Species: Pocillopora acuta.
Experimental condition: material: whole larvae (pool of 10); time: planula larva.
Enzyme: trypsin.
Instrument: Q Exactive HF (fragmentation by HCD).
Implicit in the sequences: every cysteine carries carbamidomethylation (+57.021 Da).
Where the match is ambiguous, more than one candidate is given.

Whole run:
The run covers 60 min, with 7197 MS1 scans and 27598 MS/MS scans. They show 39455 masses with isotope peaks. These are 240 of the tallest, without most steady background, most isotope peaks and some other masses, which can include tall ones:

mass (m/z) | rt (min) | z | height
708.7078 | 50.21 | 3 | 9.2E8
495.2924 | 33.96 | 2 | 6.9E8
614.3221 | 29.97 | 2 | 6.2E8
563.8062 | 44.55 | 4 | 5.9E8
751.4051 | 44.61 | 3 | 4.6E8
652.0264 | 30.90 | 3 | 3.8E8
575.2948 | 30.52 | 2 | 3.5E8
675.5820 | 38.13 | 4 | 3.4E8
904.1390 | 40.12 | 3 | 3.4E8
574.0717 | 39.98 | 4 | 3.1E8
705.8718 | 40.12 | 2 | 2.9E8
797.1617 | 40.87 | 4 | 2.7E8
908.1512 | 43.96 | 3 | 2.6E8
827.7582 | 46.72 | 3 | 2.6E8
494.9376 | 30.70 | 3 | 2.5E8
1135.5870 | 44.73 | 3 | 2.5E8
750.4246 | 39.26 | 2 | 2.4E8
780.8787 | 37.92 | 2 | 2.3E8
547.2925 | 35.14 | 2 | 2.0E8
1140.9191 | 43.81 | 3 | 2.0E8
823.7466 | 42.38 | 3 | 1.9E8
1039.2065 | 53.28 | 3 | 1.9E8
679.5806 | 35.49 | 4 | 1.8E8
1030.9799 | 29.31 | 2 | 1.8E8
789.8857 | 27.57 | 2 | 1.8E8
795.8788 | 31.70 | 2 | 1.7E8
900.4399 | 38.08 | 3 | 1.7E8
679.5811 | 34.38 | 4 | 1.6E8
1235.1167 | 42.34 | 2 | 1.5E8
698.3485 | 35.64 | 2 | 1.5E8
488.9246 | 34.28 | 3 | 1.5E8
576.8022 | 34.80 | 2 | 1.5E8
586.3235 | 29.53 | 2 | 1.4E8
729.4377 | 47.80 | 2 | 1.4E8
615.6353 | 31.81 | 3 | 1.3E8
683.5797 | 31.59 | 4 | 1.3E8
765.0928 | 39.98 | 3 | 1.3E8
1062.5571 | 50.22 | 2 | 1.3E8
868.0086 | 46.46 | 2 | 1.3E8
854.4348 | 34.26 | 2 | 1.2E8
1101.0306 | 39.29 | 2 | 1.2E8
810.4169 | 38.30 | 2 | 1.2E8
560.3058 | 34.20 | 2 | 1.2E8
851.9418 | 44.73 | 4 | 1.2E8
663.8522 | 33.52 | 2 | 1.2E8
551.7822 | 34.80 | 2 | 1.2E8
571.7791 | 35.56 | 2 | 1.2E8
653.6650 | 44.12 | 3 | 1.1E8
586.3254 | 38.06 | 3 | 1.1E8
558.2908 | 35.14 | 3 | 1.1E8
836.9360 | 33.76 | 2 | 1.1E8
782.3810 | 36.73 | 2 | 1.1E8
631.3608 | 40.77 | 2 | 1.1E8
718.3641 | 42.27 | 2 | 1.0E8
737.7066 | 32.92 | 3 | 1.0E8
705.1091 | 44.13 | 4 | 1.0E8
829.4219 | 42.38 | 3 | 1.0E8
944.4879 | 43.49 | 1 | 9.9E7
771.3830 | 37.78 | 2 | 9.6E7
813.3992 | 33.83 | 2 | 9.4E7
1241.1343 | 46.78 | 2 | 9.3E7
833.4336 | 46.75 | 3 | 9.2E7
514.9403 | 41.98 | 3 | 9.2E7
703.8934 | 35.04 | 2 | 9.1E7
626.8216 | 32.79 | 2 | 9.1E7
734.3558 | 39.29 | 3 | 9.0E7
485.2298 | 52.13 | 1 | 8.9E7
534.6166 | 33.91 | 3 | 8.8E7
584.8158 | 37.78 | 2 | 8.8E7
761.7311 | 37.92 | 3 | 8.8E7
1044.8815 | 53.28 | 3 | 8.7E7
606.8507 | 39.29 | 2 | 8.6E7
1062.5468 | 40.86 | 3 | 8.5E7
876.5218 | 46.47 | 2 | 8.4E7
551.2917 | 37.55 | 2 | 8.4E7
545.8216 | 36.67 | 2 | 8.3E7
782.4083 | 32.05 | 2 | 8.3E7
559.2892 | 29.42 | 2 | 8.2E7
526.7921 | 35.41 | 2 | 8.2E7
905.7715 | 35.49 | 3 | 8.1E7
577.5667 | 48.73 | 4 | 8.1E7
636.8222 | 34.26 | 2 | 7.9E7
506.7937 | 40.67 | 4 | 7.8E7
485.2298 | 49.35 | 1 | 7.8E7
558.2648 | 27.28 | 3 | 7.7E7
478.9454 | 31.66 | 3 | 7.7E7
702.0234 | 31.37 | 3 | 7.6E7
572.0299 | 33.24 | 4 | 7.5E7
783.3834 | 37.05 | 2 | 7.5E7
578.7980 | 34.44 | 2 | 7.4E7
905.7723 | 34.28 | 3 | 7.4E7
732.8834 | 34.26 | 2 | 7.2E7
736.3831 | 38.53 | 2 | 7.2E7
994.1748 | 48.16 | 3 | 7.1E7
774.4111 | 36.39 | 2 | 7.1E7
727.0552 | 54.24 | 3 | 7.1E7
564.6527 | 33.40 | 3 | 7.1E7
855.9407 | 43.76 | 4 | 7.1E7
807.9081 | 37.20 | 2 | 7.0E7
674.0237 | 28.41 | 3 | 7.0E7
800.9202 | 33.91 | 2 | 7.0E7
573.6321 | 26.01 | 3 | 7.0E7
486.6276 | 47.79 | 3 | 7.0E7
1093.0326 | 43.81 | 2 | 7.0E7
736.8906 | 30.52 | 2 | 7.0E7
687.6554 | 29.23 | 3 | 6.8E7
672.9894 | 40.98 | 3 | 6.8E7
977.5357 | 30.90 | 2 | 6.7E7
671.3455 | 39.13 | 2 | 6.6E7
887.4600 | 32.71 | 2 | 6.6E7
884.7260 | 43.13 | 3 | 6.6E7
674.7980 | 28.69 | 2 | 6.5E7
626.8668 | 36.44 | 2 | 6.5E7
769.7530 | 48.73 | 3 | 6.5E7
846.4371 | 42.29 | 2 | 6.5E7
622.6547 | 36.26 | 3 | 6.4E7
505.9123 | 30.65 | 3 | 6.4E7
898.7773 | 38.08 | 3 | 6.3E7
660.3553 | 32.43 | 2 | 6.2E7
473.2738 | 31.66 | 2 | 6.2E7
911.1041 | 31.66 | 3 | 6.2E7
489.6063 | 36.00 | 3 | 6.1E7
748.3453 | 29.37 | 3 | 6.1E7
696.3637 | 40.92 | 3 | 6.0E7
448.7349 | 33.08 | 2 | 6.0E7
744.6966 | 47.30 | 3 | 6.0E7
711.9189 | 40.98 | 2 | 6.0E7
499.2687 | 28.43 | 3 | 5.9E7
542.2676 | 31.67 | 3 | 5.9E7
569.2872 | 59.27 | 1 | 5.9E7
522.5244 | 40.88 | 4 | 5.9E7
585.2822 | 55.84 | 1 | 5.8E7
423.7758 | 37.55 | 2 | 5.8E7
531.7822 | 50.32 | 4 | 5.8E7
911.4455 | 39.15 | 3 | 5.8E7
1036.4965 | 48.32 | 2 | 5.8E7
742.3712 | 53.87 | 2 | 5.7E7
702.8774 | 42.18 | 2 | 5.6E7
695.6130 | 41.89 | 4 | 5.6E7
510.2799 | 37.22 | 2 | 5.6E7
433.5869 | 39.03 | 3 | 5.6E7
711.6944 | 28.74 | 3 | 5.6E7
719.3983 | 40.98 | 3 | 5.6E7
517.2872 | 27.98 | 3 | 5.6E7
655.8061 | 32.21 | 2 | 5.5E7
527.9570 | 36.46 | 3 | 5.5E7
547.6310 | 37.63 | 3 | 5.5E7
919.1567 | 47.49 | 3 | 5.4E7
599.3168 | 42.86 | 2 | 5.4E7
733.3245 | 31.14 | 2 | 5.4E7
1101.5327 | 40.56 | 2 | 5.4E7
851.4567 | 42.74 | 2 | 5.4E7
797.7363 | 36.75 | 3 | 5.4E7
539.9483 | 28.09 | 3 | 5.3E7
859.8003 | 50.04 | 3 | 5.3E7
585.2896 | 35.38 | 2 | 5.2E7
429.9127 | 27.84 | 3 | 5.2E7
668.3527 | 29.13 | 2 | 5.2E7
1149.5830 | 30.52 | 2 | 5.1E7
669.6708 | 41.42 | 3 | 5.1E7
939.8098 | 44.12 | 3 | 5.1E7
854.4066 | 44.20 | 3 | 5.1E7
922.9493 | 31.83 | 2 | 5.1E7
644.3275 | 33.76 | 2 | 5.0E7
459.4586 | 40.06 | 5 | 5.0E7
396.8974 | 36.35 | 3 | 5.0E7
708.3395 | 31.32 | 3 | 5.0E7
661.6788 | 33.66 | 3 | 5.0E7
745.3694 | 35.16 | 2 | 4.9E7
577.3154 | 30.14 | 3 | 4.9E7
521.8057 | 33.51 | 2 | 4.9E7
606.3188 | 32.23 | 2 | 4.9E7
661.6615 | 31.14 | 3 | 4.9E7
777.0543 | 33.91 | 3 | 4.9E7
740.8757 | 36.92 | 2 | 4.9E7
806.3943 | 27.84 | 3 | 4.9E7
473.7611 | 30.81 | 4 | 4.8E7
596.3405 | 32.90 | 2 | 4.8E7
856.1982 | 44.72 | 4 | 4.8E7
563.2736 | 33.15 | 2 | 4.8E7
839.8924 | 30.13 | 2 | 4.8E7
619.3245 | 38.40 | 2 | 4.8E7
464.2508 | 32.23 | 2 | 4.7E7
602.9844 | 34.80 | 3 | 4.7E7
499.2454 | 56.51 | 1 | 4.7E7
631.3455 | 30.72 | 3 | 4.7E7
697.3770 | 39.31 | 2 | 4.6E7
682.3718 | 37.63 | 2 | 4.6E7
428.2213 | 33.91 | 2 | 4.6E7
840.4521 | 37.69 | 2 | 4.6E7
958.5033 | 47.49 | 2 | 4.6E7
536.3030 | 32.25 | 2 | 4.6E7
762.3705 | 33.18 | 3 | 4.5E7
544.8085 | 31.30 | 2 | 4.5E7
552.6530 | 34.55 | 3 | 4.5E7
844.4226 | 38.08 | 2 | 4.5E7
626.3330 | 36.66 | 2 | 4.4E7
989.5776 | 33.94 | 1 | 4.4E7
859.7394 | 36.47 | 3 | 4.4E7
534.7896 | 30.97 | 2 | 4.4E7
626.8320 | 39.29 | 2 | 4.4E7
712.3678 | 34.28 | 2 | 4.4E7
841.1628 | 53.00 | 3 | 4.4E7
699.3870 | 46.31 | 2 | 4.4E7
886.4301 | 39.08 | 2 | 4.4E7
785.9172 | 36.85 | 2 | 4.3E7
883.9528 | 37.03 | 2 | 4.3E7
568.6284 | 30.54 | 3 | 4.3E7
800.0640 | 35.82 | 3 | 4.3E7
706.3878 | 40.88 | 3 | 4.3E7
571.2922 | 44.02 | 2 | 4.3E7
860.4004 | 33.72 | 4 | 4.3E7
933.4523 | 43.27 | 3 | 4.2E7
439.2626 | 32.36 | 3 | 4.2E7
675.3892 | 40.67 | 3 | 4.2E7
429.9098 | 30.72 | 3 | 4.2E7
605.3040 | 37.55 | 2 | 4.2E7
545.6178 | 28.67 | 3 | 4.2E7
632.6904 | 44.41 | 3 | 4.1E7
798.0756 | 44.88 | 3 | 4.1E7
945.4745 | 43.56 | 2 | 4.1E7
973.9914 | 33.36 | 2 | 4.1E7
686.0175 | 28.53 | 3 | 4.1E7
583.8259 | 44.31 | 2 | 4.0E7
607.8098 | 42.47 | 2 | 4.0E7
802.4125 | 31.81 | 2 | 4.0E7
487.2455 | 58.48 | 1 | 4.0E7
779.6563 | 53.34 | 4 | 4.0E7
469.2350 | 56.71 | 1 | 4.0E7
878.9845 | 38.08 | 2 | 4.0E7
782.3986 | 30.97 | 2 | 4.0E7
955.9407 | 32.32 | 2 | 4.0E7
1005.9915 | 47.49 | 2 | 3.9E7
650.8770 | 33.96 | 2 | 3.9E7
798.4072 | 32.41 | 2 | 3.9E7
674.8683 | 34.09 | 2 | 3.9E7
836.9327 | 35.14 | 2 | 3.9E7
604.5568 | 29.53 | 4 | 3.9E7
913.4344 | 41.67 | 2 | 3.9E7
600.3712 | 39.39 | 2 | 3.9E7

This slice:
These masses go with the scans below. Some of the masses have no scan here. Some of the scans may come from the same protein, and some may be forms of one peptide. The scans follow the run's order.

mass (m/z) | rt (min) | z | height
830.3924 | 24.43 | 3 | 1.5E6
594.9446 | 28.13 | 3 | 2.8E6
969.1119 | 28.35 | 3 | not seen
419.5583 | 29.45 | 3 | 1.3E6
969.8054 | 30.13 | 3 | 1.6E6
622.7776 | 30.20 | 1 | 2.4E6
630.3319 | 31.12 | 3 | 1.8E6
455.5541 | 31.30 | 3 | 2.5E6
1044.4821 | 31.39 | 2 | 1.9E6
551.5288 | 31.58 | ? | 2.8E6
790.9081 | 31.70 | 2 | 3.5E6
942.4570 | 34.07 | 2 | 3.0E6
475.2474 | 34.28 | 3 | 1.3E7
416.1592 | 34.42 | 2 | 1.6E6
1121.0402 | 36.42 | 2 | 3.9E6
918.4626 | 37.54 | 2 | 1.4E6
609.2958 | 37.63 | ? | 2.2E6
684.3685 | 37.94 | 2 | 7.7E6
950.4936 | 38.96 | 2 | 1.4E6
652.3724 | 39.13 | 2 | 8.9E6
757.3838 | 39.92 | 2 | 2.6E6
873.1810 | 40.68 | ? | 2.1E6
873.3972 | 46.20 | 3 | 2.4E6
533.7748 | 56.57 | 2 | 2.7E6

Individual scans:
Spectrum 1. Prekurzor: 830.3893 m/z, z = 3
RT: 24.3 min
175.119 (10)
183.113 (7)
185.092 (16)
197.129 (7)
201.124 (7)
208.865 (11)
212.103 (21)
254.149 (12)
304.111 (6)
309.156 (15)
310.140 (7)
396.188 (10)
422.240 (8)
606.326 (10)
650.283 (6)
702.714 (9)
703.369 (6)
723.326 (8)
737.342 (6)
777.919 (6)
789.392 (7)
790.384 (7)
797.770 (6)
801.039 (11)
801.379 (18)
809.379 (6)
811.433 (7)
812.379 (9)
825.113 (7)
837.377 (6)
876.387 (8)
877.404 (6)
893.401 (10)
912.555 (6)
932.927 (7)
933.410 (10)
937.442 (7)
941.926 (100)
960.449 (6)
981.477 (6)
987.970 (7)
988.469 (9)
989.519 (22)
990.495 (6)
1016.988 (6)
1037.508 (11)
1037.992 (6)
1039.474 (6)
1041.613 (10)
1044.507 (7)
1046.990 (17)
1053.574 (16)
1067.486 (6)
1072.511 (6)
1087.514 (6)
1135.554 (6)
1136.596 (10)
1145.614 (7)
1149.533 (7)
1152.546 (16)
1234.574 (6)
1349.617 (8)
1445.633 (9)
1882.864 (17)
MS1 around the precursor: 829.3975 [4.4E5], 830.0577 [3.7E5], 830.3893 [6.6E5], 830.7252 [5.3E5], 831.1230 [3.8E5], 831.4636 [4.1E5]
Peaks accounted for:
m/z 1445.63: y12
m/z 723.33: y12^2
m/z 893.40: y15^2
m/z 1882.86: y16
m/z 941.93: y16^2
m/z 1046.99: y18^2
m/z 1152.55: y20^2
m/z 185.09: b2
m/z 396.19: b4
m/z 606.33: b6
m/z 703.37: b7
m/z 932.93: y16-18^2
m/z 933.41: y16-17^2
m/z 1037.99: y18-18^2
m/z 254.15: a3
m/z 309.16: int(PPN)
m/z 310.14: int(PPD)
m/z 422.24: int(PNPL)
m/z 650.28: int(PPDQPD)
Call: SPPNPLPPDQPDSNQDEKRDEL at M+1
Assignment confidence: tentative
From: Thioredoxin domain-containing protein (pdam_00004871, A0A3M6TLX3, Pocillopora damicornis), if the peptide is right

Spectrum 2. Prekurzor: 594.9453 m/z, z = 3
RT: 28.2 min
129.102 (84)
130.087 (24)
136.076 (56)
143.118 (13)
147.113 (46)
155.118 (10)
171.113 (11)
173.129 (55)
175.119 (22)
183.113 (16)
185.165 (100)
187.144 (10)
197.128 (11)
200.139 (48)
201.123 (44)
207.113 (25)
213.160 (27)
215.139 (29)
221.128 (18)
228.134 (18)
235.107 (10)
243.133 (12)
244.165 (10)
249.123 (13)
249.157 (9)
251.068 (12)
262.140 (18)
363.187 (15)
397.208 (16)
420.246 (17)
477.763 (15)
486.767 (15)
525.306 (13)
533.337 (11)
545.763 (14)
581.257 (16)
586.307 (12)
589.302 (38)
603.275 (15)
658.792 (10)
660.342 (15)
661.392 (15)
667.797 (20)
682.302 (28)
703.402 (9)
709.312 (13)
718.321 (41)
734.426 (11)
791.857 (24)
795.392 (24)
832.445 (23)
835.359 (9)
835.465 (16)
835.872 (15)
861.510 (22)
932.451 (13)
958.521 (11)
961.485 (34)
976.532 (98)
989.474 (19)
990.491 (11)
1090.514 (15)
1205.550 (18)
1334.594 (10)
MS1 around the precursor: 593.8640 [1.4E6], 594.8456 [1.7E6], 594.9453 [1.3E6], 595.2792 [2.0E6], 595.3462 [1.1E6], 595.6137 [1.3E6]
Peaks accounted for:
m/z 147.11: y1
m/z 262.14: y2
m/z 363.19: y3
m/z 581.26: y5
m/z 682.30: y6
m/z 795.39: y7
m/z 932.45: y8
m/z 989.47: y9
m/z 1090.51: y10
m/z 545.76: y10^2
m/z 1205.55: y11
m/z 603.28: y11^2
m/z 1334.59: y12
m/z 667.80: y12^2
m/z 718.32: y13^2
m/z 791.86: y14^2
m/z 201.12: b2
m/z 129.10: y1-18
m/z 130.09: y1-17
m/z 658.79: y12-18^2
m/z 709.31: y13-18^2
m/z 183.11: b2-18
m/z 173.13: a2
Call: LSFTEDTGHLTSMTDK
Assignment confidence: firm
From: alpha-mannosidase (pdam_00016808, A0A3M6TF25, Pocillopora damicornis)

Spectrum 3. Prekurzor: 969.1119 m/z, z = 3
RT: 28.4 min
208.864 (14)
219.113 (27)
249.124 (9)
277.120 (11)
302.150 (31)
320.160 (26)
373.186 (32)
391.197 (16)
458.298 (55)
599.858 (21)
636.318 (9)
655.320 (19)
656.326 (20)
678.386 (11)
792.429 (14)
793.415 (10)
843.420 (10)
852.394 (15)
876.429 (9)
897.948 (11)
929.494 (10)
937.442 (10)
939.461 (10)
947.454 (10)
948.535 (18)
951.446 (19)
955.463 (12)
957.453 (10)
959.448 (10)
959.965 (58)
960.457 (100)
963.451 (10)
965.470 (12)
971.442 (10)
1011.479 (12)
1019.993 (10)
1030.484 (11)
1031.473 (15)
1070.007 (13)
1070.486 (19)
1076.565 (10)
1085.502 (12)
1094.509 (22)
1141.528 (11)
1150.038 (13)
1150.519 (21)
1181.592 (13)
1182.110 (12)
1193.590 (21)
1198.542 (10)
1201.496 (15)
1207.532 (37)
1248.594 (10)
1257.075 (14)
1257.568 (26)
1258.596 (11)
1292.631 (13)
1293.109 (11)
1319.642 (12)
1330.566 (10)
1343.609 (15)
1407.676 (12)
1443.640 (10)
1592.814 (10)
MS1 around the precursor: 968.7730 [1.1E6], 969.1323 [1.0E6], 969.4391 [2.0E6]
Peaks accounted for:
m/z 458.30: y4
m/z 678.39: y6
m/z 792.43: y7
m/z 1076.57: y10
m/z 1592.81: y14
m/z 897.95: y16^2
m/z 955.46: y17^2
m/z 1070.01: y19^2
m/z 1150.04: y20^2
m/z 1207.53: y21^2
m/z 1257.08: y22^2
m/z 219.11: b2
m/z 320.16: b3
m/z 391.20: b4
m/z 1141.53: y20-17^2
m/z 1198.54: y21-18^2
m/z 302.15: b3-18
m/z 373.19: b4-18
m/z 1257.57: y22^2 M+1
Call: AFTAVDCTQDSDLCDKQGVNGYPTIK at M+2
Assignment confidence: firm
From: Thioredoxin domain-containing protein (pdam_00004871, A0A3M6TLX3, Pocillopora damicornis)

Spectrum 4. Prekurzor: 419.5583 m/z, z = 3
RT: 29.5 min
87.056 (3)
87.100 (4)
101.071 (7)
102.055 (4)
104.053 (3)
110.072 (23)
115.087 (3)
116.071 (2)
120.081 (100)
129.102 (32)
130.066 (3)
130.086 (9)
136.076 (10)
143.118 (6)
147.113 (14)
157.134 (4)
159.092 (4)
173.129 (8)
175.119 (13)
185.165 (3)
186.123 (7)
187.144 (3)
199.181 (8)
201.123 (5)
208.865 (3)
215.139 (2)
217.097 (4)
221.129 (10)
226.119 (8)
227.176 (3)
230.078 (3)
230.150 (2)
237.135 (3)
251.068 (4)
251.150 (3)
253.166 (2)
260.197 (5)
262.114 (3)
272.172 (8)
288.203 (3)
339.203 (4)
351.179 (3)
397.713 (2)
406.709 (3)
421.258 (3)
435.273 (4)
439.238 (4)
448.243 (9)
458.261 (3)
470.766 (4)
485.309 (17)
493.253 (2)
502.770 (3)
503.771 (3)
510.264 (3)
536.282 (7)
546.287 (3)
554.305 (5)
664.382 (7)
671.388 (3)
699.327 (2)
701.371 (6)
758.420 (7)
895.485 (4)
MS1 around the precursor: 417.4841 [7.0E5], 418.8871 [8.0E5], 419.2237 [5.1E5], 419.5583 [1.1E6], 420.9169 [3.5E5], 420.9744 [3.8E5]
Peaks accounted for:
m/z 147.11: y1
m/z 260.20: y2
m/z 485.31: y4
m/z 671.39: y5
m/z 758.42: y6
m/z 895.49: y7
m/z 448.24: y7^2
m/z 129.10: y1-18
m/z 130.09: y1-17
m/z 439.24: y7-18^2
m/z 546.29: y9-17^2
m/z 226.12: int(PQ)
m/z 237.14: int(VH)
m/z 339.20: int(PQL)
m/z 351.18: int(NVH)
m/z 87.06: immonium N
m/z 101.07: immonium Q
m/z 110.07: immonium H
m/z 120.08: immonium F
m/z 159.09: immonium W
Call: FNVHSWPQLK at M+1
Assignment confidence: firm
From: Thioredoxin domain-containing protein (pdam_00000758, A0A3M6TV42, Pocillopora damicornis)

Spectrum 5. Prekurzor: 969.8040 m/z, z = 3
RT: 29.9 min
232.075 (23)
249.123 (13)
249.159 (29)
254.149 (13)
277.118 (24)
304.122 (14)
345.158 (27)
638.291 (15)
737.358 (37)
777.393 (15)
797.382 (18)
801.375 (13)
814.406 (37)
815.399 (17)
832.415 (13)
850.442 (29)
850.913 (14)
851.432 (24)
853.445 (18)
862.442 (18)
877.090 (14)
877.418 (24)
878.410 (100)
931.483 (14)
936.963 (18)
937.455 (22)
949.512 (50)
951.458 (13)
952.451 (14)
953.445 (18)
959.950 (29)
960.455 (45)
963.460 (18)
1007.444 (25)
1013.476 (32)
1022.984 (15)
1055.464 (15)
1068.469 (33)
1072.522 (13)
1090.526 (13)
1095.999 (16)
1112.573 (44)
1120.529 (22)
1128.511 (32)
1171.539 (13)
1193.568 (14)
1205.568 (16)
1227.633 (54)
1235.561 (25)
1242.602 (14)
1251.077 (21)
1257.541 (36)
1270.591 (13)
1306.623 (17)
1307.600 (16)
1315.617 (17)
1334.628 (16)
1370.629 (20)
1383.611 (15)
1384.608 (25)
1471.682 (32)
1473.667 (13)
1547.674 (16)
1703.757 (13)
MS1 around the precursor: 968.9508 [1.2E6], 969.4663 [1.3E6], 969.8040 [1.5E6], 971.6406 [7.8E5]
Peaks accounted for:
m/z 853.45: y8
m/z 1013.48: y9
m/z 1128.51: y10
m/z 1257.54: y11
m/z 1370.63: y12
m/z 1471.68: y13
m/z 850.91: y15^2
m/z 1193.57: y21^2
m/z 1251.08: y22^2
m/z 877.09: y23^3
m/z 862.44: b7
m/z 1090.53: b9
m/z 1205.57: b10
m/z 1306.62: b11
m/z 1072.52: b9-18
m/z 1120.53: b19-17^2
m/z 249.16: a2
m/z 963.46: prec-17^3
m/z 877.42: y23^3 M+1
Call: LYKDDQVLDDTKTLEDCGFTTQTAK at M+2
Assignment confidence: firm
From: Elongin-B (pdam_00025064, A0A3M6U6V3, Pocillopora damicornis)

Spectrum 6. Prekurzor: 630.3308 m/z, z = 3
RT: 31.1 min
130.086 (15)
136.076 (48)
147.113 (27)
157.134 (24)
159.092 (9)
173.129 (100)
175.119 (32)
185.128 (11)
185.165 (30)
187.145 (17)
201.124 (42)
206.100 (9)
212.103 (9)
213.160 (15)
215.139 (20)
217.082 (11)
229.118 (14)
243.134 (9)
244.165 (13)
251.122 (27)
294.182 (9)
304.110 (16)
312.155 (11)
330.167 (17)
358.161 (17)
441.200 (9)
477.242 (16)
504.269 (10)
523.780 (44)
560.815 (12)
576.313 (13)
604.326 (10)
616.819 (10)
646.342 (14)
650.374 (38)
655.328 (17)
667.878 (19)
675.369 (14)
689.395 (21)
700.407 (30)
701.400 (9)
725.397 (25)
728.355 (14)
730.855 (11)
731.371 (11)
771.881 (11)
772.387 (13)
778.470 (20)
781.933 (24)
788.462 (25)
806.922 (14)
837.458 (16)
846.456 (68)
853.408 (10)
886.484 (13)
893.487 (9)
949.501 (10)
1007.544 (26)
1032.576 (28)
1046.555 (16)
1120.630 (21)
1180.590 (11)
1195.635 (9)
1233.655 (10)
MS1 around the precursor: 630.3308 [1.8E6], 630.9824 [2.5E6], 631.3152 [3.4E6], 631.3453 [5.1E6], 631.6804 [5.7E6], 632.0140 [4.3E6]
Peaks accounted for:
m/z 147.11: y1
m/z 604.33: y6
m/z 675.37: y7
m/z 788.46: y8
m/z 130.09: y1-17
Call: TMKEEEVPGVIAAVDATK at M+1
Assignment confidence: tentative
From: Thioredoxin domain-containing protein (pdam_00004871, A0A3M6TLX3, Pocillopora damicornis), if the peptide is right

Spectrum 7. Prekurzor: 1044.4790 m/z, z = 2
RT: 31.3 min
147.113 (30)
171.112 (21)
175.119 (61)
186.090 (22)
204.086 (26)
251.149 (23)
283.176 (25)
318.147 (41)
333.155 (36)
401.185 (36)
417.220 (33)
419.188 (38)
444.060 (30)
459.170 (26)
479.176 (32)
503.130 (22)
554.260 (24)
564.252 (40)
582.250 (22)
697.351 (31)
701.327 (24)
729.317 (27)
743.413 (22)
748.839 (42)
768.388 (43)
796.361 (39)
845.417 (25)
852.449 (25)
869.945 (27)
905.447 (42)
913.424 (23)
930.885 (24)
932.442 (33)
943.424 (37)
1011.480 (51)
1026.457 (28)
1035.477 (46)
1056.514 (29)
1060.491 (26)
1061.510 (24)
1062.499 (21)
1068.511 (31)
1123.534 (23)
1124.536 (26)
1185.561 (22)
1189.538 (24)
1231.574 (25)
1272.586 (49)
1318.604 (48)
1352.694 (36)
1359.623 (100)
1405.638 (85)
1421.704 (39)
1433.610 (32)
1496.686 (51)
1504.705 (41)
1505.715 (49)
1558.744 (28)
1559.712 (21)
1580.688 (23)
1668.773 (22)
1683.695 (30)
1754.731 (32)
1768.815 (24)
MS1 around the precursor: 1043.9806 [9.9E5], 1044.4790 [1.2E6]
Peaks accounted for:
m/z 175.12: y1
m/z 417.22: y4
m/z 796.36: y7
m/z 943.42: y8
m/z 1056.51: y9
m/z 1185.56: y10
m/z 1272.59: y11
m/z 1359.62: y12
m/z 1496.69: y13
m/z 748.84: y13^2
m/z 913.42: y16^2
m/z 479.18: b4
m/z 729.32: b6
m/z 564.25: b10-18^2
m/z 701.33: a6
m/z 1035.48: prec-18^2
Call: FDTDIHSSELFYTDANGR
Assignment confidence: good
From: alpha-mannosidase (pdam_00016808, A0A3M6TF25, Pocillopora damicornis)

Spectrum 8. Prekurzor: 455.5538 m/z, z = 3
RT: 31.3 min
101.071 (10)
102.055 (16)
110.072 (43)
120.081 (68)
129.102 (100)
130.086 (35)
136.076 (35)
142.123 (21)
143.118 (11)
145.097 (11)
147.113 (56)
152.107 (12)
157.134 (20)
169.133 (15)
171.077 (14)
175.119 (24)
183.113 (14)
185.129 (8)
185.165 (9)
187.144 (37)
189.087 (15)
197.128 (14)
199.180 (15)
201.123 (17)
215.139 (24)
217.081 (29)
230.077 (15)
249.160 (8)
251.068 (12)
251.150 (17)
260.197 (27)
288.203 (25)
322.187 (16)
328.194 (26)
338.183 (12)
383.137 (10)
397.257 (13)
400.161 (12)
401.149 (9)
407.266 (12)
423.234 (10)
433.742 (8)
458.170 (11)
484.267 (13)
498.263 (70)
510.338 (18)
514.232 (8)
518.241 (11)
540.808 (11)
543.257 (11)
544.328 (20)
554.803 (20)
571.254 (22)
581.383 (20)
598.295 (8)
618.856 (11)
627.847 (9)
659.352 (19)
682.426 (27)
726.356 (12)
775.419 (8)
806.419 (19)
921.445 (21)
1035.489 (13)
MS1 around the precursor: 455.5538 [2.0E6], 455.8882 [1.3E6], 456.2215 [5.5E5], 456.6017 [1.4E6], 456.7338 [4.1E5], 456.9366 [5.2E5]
Peaks accounted for:
m/z 147.11: y1
m/z 260.20: y2
m/z 407.27: y3
m/z 544.33: y4
m/z 659.35: y5
m/z 806.42: y6
m/z 921.45: y7
m/z 1035.49: y8
m/z 215.14: b2
m/z 129.10: y1-18
m/z 130.09: y1-17
m/z 197.13: b2-18
m/z 187.14: a2
m/z 400.16: int(FDH)
m/z 110.07: immonium H
m/z 120.08: immonium F
Call: LTDNDFDHFLK
Assignment confidence: firm
From: Thioredoxin domain-containing protein (pdam_00000758, A0A3M6TV42, Pocillopora damicornis)

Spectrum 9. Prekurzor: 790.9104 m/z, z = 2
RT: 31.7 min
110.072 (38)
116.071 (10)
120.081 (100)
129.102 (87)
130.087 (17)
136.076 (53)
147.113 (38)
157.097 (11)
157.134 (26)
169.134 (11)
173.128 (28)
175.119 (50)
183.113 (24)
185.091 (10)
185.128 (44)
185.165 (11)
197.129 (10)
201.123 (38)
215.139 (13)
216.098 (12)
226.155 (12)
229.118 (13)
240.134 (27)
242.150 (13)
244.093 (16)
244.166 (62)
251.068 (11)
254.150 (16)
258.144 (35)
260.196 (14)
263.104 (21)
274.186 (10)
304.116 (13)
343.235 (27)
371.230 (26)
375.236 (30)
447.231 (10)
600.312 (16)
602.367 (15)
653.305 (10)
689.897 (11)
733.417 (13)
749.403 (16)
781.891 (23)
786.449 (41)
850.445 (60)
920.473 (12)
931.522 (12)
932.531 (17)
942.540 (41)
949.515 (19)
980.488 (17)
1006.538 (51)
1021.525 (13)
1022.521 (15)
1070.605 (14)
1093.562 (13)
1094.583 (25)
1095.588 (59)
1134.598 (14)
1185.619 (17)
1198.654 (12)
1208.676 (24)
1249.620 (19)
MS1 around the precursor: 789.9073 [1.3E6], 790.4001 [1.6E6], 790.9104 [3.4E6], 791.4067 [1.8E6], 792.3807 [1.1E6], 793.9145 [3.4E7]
Peaks accounted for:
m/z 175.12: y1
m/z 274.19: y2
m/z 375.24: y3
m/z 602.37: y5
m/z 749.40: y6
m/z 850.45: y7
m/z 949.52: y8
m/z 1006.54: y9
m/z 1134.60: y10
m/z 1249.62: y11
m/z 185.13: b2
m/z 447.23: b4
m/z 786.45: y7-64
m/z 942.54: y9-64
m/z 1185.62: y11-64
m/z 157.13: a2
m/z 240.13: int(GVT-18)
m/z 258.14: int(GVT)
m/z 120.08: immonium F
Call: LAFDQGVTM[+15.9949]NITVR
Assignment confidence: firm
From: Coatomer subunit gamma (PMEA_00027242, A0AAU9XRG4, Pocillopora meandrina)

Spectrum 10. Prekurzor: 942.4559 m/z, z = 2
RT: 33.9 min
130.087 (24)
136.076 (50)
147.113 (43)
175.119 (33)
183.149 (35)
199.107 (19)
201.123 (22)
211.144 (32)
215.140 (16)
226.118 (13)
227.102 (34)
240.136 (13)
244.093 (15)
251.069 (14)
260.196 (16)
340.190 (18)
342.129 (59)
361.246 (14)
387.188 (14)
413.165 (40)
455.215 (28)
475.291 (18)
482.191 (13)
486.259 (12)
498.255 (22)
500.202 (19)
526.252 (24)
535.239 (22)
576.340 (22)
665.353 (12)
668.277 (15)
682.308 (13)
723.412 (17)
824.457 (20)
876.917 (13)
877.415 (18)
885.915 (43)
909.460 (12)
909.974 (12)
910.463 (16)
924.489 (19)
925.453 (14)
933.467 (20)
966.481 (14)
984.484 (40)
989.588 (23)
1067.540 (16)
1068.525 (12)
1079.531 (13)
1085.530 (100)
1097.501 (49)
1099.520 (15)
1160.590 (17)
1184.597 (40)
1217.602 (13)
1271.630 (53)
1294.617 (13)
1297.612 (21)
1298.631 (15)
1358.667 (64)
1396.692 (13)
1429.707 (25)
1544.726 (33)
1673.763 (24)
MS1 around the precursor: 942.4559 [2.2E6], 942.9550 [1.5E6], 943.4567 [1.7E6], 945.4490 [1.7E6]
Peaks accounted for:
m/z 147.11: y1
m/z 260.20: y2
m/z 361.25: y3
m/z 475.29: y4
m/z 576.34: y5
m/z 723.41: y6
m/z 824.46: y7
m/z 984.48: y8
m/z 1085.53: y9
m/z 1184.60: y10
m/z 1271.63: y11
m/z 1358.67: y12
m/z 1429.71: y13
m/z 1544.73: y14
m/z 1673.76: y15
m/z 885.92: y16^2
m/z 211.14: b2
m/z 340.19: b3
m/z 455.22: b4
m/z 526.25: b5
m/z 130.09: y1-17
m/z 966.48: y8-18
m/z 1067.54: y9-18
m/z 876.92: y16-18^2
m/z 877.42: y16-17^2
m/z 682.31: b7-18
m/z 183.15: a2
m/z 498.26: a5
m/z 933.47: prec-18^2
m/z 199.11: int(PE-28)
m/z 215.14: int(TL)
m/z 227.10: int(PE)
m/z 342.13: int(PED)
m/z 413.17: int(PEDA)
m/z 500.20: int(PEDAS)
Call: LPEDASSVTCTFTNTLK
Assignment confidence: firm
From: Coatomer subunit gamma (PMEA_00027242, A0AAU9XRG4, Pocillopora meandrina)
Probably co-isolated: VTDAVVTVPAYFNDSQR/2 at m/z 941.47, with y1 175.12, b2 201.12, b4 387.19, b5 486.26, y9 1097.50, y11 1297.61, y12 1396.69

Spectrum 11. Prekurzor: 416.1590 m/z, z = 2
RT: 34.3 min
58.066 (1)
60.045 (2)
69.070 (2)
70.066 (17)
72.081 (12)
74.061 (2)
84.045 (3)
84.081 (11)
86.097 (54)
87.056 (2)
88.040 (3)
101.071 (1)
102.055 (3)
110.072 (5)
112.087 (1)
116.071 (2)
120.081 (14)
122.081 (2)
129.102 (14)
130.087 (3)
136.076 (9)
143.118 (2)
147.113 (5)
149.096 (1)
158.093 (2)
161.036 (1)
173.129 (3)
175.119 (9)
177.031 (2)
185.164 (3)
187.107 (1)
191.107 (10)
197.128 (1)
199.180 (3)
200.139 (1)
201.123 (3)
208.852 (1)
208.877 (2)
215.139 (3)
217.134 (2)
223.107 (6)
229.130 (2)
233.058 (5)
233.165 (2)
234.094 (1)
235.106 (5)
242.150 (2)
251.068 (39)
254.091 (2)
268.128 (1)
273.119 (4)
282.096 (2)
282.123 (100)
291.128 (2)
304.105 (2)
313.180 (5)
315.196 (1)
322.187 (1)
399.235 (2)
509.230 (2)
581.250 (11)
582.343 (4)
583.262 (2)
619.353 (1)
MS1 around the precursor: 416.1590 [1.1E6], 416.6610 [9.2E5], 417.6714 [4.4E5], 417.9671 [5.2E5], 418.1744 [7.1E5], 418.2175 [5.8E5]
Peaks accounted for: nothing assigned
Call: unassigned

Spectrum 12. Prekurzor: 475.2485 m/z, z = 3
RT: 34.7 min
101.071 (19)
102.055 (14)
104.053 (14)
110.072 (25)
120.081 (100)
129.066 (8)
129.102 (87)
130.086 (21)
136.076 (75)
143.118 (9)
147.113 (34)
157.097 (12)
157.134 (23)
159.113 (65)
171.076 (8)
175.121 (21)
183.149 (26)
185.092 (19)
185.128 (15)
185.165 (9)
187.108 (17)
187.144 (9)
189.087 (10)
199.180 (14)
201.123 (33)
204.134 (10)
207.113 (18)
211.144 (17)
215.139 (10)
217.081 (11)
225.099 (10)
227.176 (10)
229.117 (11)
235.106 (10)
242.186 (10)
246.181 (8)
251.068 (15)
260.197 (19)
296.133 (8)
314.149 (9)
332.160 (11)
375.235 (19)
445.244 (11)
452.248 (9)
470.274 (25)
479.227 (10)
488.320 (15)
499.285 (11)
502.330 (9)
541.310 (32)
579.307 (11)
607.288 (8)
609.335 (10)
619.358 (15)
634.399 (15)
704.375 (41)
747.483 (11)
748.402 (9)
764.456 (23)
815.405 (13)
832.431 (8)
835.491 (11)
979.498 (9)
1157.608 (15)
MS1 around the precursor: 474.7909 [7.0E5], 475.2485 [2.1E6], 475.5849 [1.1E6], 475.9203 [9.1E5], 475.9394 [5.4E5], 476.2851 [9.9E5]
Peaks accounted for:
m/z 147.11: y1
m/z 246.18: y2
m/z 470.27: y4
m/z 541.31: y5
m/z 704.38: y6
m/z 832.43: y7
m/z 979.50: y8
m/z 211.14: b2
m/z 445.24: b4
m/z 129.10: y1-18
m/z 130.09: y1-17
m/z 815.41: y7-17
m/z 183.15: a2
m/z 296.13: int(ASH)
m/z 314.15: int(PSF-18)
m/z 332.16: int(PSF)
m/z 479.23: int(PSFF)
m/z 607.29: int(PSFFQ)
m/z 101.07: immonium Q
m/z 110.07: immonium H
m/z 120.08: immonium F
m/z 136.08: immonium Y
Call: LPSFFQYASHVK
Assignment confidence: firm
From: Mitochondrial carrier (PMEA_00034852, A0AAU9W8B4, Pocillopora meandrina)
Probably co-isolated: MTTLASAEMIVTR/3 at m/z 475.25, with y1 175.12, y3 375.24, y4 488.32, y5 619.36, y6 748.40

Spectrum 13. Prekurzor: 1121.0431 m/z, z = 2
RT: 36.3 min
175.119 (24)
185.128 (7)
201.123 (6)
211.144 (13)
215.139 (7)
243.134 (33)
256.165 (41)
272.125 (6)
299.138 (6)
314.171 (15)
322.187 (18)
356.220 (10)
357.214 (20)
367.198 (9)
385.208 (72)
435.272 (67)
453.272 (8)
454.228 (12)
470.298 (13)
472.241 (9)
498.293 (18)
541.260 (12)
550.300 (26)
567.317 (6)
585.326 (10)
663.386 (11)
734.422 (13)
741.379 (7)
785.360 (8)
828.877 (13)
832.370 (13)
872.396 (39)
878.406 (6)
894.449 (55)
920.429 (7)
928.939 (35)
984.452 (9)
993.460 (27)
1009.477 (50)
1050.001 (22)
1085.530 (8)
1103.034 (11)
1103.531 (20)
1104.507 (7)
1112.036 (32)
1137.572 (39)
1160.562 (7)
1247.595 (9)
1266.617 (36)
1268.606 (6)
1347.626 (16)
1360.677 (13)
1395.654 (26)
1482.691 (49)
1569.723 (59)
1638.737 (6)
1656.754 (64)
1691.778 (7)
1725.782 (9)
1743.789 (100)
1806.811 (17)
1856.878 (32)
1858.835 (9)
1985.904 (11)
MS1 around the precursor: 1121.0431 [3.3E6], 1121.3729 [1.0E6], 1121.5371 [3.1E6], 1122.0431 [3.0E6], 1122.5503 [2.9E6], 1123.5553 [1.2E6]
Peaks accounted for: nothing assigned
Call: no confident match

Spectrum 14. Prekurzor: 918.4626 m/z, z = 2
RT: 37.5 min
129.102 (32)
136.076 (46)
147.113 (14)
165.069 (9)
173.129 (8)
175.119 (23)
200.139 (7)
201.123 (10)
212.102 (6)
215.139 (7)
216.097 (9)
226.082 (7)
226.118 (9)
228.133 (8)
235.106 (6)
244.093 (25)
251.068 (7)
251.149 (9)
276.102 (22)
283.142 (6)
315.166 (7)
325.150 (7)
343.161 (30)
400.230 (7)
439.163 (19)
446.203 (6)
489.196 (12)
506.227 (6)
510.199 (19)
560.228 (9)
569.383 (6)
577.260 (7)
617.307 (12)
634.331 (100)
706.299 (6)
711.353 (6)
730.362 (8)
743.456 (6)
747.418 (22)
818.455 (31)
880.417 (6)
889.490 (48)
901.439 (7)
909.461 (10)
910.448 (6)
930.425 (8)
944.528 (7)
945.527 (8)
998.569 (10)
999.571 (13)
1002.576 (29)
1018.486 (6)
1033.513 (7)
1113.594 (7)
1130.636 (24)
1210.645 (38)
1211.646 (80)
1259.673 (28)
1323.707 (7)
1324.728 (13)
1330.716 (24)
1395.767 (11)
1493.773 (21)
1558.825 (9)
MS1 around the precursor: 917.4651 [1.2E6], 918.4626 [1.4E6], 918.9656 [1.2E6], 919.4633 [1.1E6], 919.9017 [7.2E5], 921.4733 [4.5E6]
Peaks accounted for:
m/z 175.12: y1
m/z 634.33: y5
m/z 747.42: y6
m/z 818.46: y7
m/z 889.49: y8
m/z 1002.58: y9
m/z 1130.64: y10
m/z 1259.67: y11
m/z 1330.72: y12
m/z 1493.77: y13
m/z 244.09: b2
m/z 343.16: b3
m/z 506.23: b4
m/z 577.26: b5
m/z 706.30: b6
m/z 1018.49: b9
m/z 617.31: y5-17
m/z 1113.59: y10-17
m/z 226.08: b2-18
m/z 325.15: b3-18
m/z 489.20: b4-17
m/z 560.23: b5-17
m/z 930.43: b8-17
m/z 216.10: a2
m/z 315.17: a3
m/z 909.46: prec-18^2
m/z 226.12: int(PQ)
m/z 235.11: int(YA)
m/z 136.08: immonium Y
Call: QDVYAEQLAAIPQFSR
Assignment confidence: good
From: Coatomer subunit gamma (PMEA_00027242, A0AAU9XRG4, Pocillopora meandrina)

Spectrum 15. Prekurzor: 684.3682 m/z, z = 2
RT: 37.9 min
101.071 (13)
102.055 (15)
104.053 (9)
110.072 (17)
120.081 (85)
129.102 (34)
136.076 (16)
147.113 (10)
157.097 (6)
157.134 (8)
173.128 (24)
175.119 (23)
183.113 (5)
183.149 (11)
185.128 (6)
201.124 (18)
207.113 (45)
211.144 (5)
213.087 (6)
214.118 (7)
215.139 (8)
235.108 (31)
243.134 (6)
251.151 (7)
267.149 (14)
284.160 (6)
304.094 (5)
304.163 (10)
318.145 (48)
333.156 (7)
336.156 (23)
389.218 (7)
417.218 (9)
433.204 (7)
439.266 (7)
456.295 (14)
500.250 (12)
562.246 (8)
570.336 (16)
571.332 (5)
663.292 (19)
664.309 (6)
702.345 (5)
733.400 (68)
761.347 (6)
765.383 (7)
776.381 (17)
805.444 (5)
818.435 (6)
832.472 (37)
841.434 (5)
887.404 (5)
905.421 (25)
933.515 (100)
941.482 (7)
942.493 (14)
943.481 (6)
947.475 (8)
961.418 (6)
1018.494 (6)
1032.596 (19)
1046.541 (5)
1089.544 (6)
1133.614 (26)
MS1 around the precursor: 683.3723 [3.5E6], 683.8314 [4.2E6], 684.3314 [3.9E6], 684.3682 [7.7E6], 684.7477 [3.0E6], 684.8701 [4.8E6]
Peaks accounted for:
m/z 175.12: y1
m/z 456.30: y4
m/z 570.34: y5
m/z 733.40: y6
m/z 832.47: y7
m/z 933.52: y8
m/z 235.11: b2
m/z 336.16: b3
m/z 439.27: y4-17
m/z 318.15: b3-18
m/z 417.22: b4-18
m/z 207.11: a2
m/z 157.13: int(LA-28)
m/z 173.13: int(TV-28)
m/z 183.11: int(TV-18)
m/z 183.15: int(PL-28)
m/z 185.13: int(LA)
m/z 201.12: int(TV)
m/z 211.14: int(PL)
m/z 120.08: immonium F
m/z 136.08: immonium Y
Call: SFTVTVYNPLAR
Assignment confidence: firm
From: alpha-mannosidase (pdam_00016808, A0A3M6TF25, Pocillopora damicornis)

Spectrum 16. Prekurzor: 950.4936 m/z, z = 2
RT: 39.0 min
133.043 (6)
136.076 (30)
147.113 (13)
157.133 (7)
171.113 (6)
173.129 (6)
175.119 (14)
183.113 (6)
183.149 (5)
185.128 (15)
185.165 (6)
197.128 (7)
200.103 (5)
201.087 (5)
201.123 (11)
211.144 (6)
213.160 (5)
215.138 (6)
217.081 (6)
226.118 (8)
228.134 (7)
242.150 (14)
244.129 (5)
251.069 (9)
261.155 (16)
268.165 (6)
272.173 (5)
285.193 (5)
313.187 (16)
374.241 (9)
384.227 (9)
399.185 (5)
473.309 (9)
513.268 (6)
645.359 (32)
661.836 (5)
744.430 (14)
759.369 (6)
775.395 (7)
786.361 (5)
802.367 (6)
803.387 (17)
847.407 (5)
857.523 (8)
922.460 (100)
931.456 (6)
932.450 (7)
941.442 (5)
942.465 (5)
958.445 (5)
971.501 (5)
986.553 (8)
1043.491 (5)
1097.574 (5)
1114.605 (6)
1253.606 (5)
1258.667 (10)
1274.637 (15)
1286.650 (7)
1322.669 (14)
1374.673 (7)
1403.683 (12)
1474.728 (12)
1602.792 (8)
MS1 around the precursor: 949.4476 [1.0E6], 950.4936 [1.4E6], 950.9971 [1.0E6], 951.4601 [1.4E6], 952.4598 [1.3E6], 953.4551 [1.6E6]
Peaks accounted for:
m/z 147.11: y1
m/z 261.16: y2
m/z 374.24: y3
m/z 473.31: y4
m/z 645.36: y6
m/z 744.43: y7
m/z 857.52: y8
m/z 986.55: y9
m/z 1114.61: y10
m/z 1274.64: y11
m/z 1403.68: y12
m/z 1474.73: y13
m/z 1602.79: y15
m/z 185.13: b2
m/z 1043.49: b10
m/z 244.13: y2-17
m/z 1097.57: y10-17
m/z 157.13: a2
m/z 200.10: int(GAA)
m/z 242.15: int(AIG)
m/z 313.19: int(AIGA)
m/z 133.04: immonium C(cam)
Call: LAIGAAECQELVGDVLNK
Assignment confidence: firm
From: alpha-mannosidase (pdam_00016808, A0A3M6TF25, Pocillopora damicornis)

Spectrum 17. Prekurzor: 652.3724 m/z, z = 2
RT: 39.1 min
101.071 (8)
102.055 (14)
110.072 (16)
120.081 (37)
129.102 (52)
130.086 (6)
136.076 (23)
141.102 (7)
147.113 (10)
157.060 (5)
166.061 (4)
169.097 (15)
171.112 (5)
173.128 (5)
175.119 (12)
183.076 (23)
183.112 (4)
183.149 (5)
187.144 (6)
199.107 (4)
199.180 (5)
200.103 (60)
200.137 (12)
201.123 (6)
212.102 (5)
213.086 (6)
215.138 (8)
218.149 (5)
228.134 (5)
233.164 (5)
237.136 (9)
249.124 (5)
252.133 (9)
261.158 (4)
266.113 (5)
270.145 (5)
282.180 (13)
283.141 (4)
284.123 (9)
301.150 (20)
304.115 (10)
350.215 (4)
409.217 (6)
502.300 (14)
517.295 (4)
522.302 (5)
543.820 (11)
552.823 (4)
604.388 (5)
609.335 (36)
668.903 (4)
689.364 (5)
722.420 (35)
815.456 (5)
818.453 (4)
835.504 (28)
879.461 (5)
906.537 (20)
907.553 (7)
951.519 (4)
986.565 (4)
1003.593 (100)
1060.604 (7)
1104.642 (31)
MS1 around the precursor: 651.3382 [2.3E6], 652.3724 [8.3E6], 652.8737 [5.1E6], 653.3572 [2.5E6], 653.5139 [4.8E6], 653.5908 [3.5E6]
Peaks accounted for:
m/z 175.12: y1
m/z 409.22: y3
m/z 522.30: y4
m/z 609.34: y5
m/z 722.42: y6
m/z 835.50: y7
m/z 906.54: y8
m/z 1003.59: y9
m/z 502.30: y9^2
m/z 1104.64: y10
m/z 552.82: y10^2
m/z 200.10: b2
m/z 301.15: b3
m/z 986.57: y9-17
m/z 543.82: y10-18^2
m/z 183.08: b2-17
m/z 283.14: b3-18
m/z 284.12: b3-17
m/z 141.10: int(PA-28)
m/z 169.10: int(PA)
m/z 171.11: int(TP-28)
m/z 173.13: int(IS-28)
m/z 183.11: int(IS-18)
m/z 199.11: int(TP)
m/z 201.12: int(IS)
m/z 252.13: int(TPA-18)
m/z 270.15: int(TPA)
m/z 282.18: int(PAL)
m/z 101.07: immonium Q
m/z 120.08: immonium F
Call: AQTPALISLSFR
Assignment confidence: firm
From: Elongin-B (pdam_00025064, A0A3M6U6V3, Pocillopora damicornis)

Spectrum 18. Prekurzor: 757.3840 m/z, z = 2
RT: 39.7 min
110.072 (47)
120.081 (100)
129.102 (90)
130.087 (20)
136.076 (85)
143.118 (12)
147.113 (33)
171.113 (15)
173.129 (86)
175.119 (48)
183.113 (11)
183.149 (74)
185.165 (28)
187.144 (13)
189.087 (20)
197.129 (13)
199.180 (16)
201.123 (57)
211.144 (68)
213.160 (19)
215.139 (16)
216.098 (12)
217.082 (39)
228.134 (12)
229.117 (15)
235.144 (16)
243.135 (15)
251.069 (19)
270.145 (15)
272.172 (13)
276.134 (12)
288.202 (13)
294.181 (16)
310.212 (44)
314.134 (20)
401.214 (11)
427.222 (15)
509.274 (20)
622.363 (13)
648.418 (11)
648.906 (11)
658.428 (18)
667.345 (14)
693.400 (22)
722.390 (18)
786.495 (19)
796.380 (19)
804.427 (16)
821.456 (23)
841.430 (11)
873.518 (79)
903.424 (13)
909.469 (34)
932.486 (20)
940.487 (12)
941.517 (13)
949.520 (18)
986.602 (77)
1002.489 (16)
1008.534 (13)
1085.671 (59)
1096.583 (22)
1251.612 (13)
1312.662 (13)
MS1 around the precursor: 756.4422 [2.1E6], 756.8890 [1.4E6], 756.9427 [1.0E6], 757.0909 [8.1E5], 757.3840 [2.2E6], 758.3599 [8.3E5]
Peaks accounted for:
m/z 147.11: y1
m/z 294.18: y2
m/z 509.27: y4
m/z 622.36: y5
m/z 693.40: y6
m/z 821.46: y7
m/z 949.52: y8
m/z 1096.58: y9
m/z 1312.66: y11
m/z 201.12: b2
m/z 129.10: y1-18
m/z 130.09: y1-17
m/z 804.43: y7-17
m/z 932.49: y8-17
m/z 183.11: b2-18
m/z 270.15: b3-18
m/z 173.13: a2
m/z 120.08: immonium F
Call: SLSEFQQALNTFK at M+1
Assignment confidence: good
From: PCI domain-containing protein (PMEA_00027667, A0AAU9XRE9, Pocillopora meandrina)
Probably co-isolated: SEPIVLSQSVAILR/2 at m/z 756.44, with y1 175.12, b2 217.08, y2 288.20, b3 314.13, b4 427.22, y6 658.43, y8 873.52, y9 986.60, y10 1085.67

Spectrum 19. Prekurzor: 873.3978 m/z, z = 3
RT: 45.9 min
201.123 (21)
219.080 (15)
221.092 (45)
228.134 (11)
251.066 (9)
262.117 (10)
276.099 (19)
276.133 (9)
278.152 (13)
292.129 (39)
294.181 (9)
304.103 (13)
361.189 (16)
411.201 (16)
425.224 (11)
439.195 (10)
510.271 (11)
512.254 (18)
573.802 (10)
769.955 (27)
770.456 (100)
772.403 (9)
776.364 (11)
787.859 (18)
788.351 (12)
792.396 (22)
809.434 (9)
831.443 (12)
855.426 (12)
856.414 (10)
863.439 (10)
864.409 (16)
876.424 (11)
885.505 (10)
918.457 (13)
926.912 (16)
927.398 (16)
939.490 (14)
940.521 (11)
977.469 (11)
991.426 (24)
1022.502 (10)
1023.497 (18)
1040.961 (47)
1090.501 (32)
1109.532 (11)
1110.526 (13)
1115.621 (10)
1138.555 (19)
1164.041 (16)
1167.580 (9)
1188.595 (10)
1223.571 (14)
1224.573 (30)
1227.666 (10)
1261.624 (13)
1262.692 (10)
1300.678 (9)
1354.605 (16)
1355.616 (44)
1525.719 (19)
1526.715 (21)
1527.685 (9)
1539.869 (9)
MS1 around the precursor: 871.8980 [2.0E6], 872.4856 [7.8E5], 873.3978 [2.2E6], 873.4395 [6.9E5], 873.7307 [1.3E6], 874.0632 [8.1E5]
Peaks accounted for:
m/z 278.15: y2
m/z 425.22: y3
m/z 512.25: y4
m/z 772.40: y6
m/z 787.86: y13^2
m/z 926.91: y15^2
m/z 991.43: y16^2
m/z 1040.96: y17^2
m/z 1090.50: y18^2
m/z 1164.04: y19^2
m/z 221.09: b2
m/z 292.13: b3
m/z 439.20: b4
m/z 1354.61: b12-18
m/z 1355.62: b12-17
m/z 411.20: a4
m/z 276.13: int(GAF)
Call: YGAFVVEYDGDRTEEDFLSFMK
Assignment confidence: firm
From: Thioredoxin domain-containing protein (pdam_00004871, A0A3M6TLX3, Pocillopora damicornis)

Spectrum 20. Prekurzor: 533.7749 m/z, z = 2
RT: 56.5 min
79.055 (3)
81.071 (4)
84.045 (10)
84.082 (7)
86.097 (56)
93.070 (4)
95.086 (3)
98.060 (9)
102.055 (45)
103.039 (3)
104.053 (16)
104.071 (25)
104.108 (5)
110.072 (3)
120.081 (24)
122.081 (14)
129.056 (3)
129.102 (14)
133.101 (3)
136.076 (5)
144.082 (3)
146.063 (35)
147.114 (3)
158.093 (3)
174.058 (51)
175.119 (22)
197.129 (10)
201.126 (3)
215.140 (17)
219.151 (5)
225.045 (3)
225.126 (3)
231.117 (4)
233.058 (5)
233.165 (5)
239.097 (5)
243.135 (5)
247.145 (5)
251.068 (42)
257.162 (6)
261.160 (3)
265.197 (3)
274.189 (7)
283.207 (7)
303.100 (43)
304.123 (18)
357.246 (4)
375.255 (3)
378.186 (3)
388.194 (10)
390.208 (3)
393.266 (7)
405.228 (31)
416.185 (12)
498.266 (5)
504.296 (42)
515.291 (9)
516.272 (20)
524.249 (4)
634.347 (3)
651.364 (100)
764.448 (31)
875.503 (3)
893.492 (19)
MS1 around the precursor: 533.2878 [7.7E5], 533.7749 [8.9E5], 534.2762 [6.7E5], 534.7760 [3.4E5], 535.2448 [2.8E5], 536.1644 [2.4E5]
Peaks accounted for:
m/z 175.12: y1
m/z 274.19: y2
m/z 405.23: y3
m/z 504.30: y4
m/z 651.36: y5
m/z 764.45: y6
m/z 893.49: y7
m/z 174.06: b1
m/z 303.10: b2
m/z 416.19: b3
m/z 158.09: y1-17
m/z 257.16: y2-17
m/z 146.06: a1
m/z 388.19: a3
m/z 215.14: int(EI-28)
m/z 219.15: int(FV-28)
m/z 231.12: int(VM)
m/z 233.17: int(IF-28)
m/z 243.14: int(EI)
m/z 247.15: int(FV)
m/z 261.16: int(IF)
m/z 378.19: int(FVM)
m/z 84.05: immonium E-18
m/z 86.10: immonium L/I
m/z 102.06: immonium E
m/z 104.05: immonium M
m/z 120.08: immonium F
Call: [+42.0106]-MEIFVMVR
Assignment confidence: firm
From: Elongin-B (pdam_00025064, A0A3M6U6V3, Pocillopora damicornis)

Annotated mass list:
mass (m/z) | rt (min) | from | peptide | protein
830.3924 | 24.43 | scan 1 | SPPNPLPPDQPDSNQDEKRDEL at M+1 (uncertain) | Thioredoxin domain-containing protein (A0A3M6TLX3), if the peptide is right
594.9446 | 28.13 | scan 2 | LSFTEDTGHLTSMTDK | alpha-mannosidase (A0A3M6TF25)
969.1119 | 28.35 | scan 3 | AFTAVDCTQDSDLCDKQGVNGYPTIK at M+2 | Thioredoxin domain-containing protein (A0A3M6TLX3)
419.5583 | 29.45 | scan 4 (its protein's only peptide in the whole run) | FNVHSWPQLK at M+1 | Thioredoxin domain-containing protein (A0A3M6TV42) (rests on one peptide)
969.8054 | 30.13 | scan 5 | LYKDDQVLDDTKTLEDCGFTTQTAK at M+2 | Elongin-B (A0A3M6U6V3)
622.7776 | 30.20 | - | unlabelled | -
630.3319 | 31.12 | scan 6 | TMKEEEVPGVIAAVDATK at M+1 (uncertain) | Thioredoxin domain-containing protein (A0A3M6TLX3), if the peptide is right
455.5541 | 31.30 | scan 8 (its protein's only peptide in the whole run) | LTDNDFDHFLK | Thioredoxin domain-containing protein (A0A3M6TV42) (rests on one peptide)
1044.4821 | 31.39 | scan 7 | FDTDIHSSELFYTDANGR | alpha-mannosidase (A0A3M6TF25)
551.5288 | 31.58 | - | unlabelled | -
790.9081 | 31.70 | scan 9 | LAFDQGVTM[+15.9949]NITVR | Coatomer subunit gamma (A0AAU9XRG4)
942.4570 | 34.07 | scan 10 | LPEDASSVTCTFTNTLK | Coatomer subunit gamma (A0AAU9XRG4)
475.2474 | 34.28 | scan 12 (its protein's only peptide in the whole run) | LPSFFQYASHVK | Mitochondrial carrier (A0AAU9W8B4) (rests on one peptide)
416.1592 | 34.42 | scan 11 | unlabelled | -
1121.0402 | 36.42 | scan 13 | unlabelled | -
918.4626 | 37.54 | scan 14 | QDVYAEQLAAIPQFSR | Coatomer subunit gamma (A0AAU9XRG4)
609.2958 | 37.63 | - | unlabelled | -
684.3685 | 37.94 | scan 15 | SFTVTVYNPLAR | alpha-mannosidase (A0A3M6TF25)
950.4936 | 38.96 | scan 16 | LAIGAAECQELVGDVLNK | alpha-mannosidase (A0A3M6TF25)
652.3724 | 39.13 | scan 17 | AQTPALISLSFR | Elongin-B (A0A3M6U6V3)
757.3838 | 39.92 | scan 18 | SLSEFQQALNTFK at M+1 | PCI domain-containing protein (A0AAU9XRE9)
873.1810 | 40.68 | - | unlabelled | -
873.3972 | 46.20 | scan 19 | YGAFVVEYDGDRTEEDFLSFMK | Thioredoxin domain-containing protein (A0A3M6TLX3)
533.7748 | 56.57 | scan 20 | [+42.0106]-MEIFVMVR | Elongin-B (A0A3M6U6V3)

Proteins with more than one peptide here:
- Scans 2, 7, 15 and 16: 4 peptides of alpha-mannosidase (pdam_00016808, A0A3M6TF25, Pocillopora damicornis). These scans cover residues 731-748, 780-791, 896-911 and 1015-1032 of its 1304 residues.
- Scans 3 and 19: 2 peptides of Thioredoxin domain-containing protein (pdam_00004871, A0A3M6TLX3, Pocillopora damicornis). These scans cover residues 931-956 and 960-981 of its 1003 residues. Scans 1 and 6 may belong here too.
- Scans 4 and 8: 2 peptides of Thioredoxin domain-containing protein (pdam_00000758, A0A3M6TV42, Pocillopora damicornis). These scans cover residues 27-37 and 93-102 of its 184 residues.
- Scans 5, 17 and 20: 3 peptides of Elongin-B (pdam_00025064, A0A3M6U6V3, Pocillopora damicornis). These scans cover residues 1-8 and 44-80 of its 116 residues.
- Scans 9, 10 and 14: 3 peptides of Coatomer subunit gamma (PMEA_00027242, A0AAU9XRG4, Pocillopora meandrina). These scans cover residues 618-633, 721-737 and 854-867 of its 882 residues.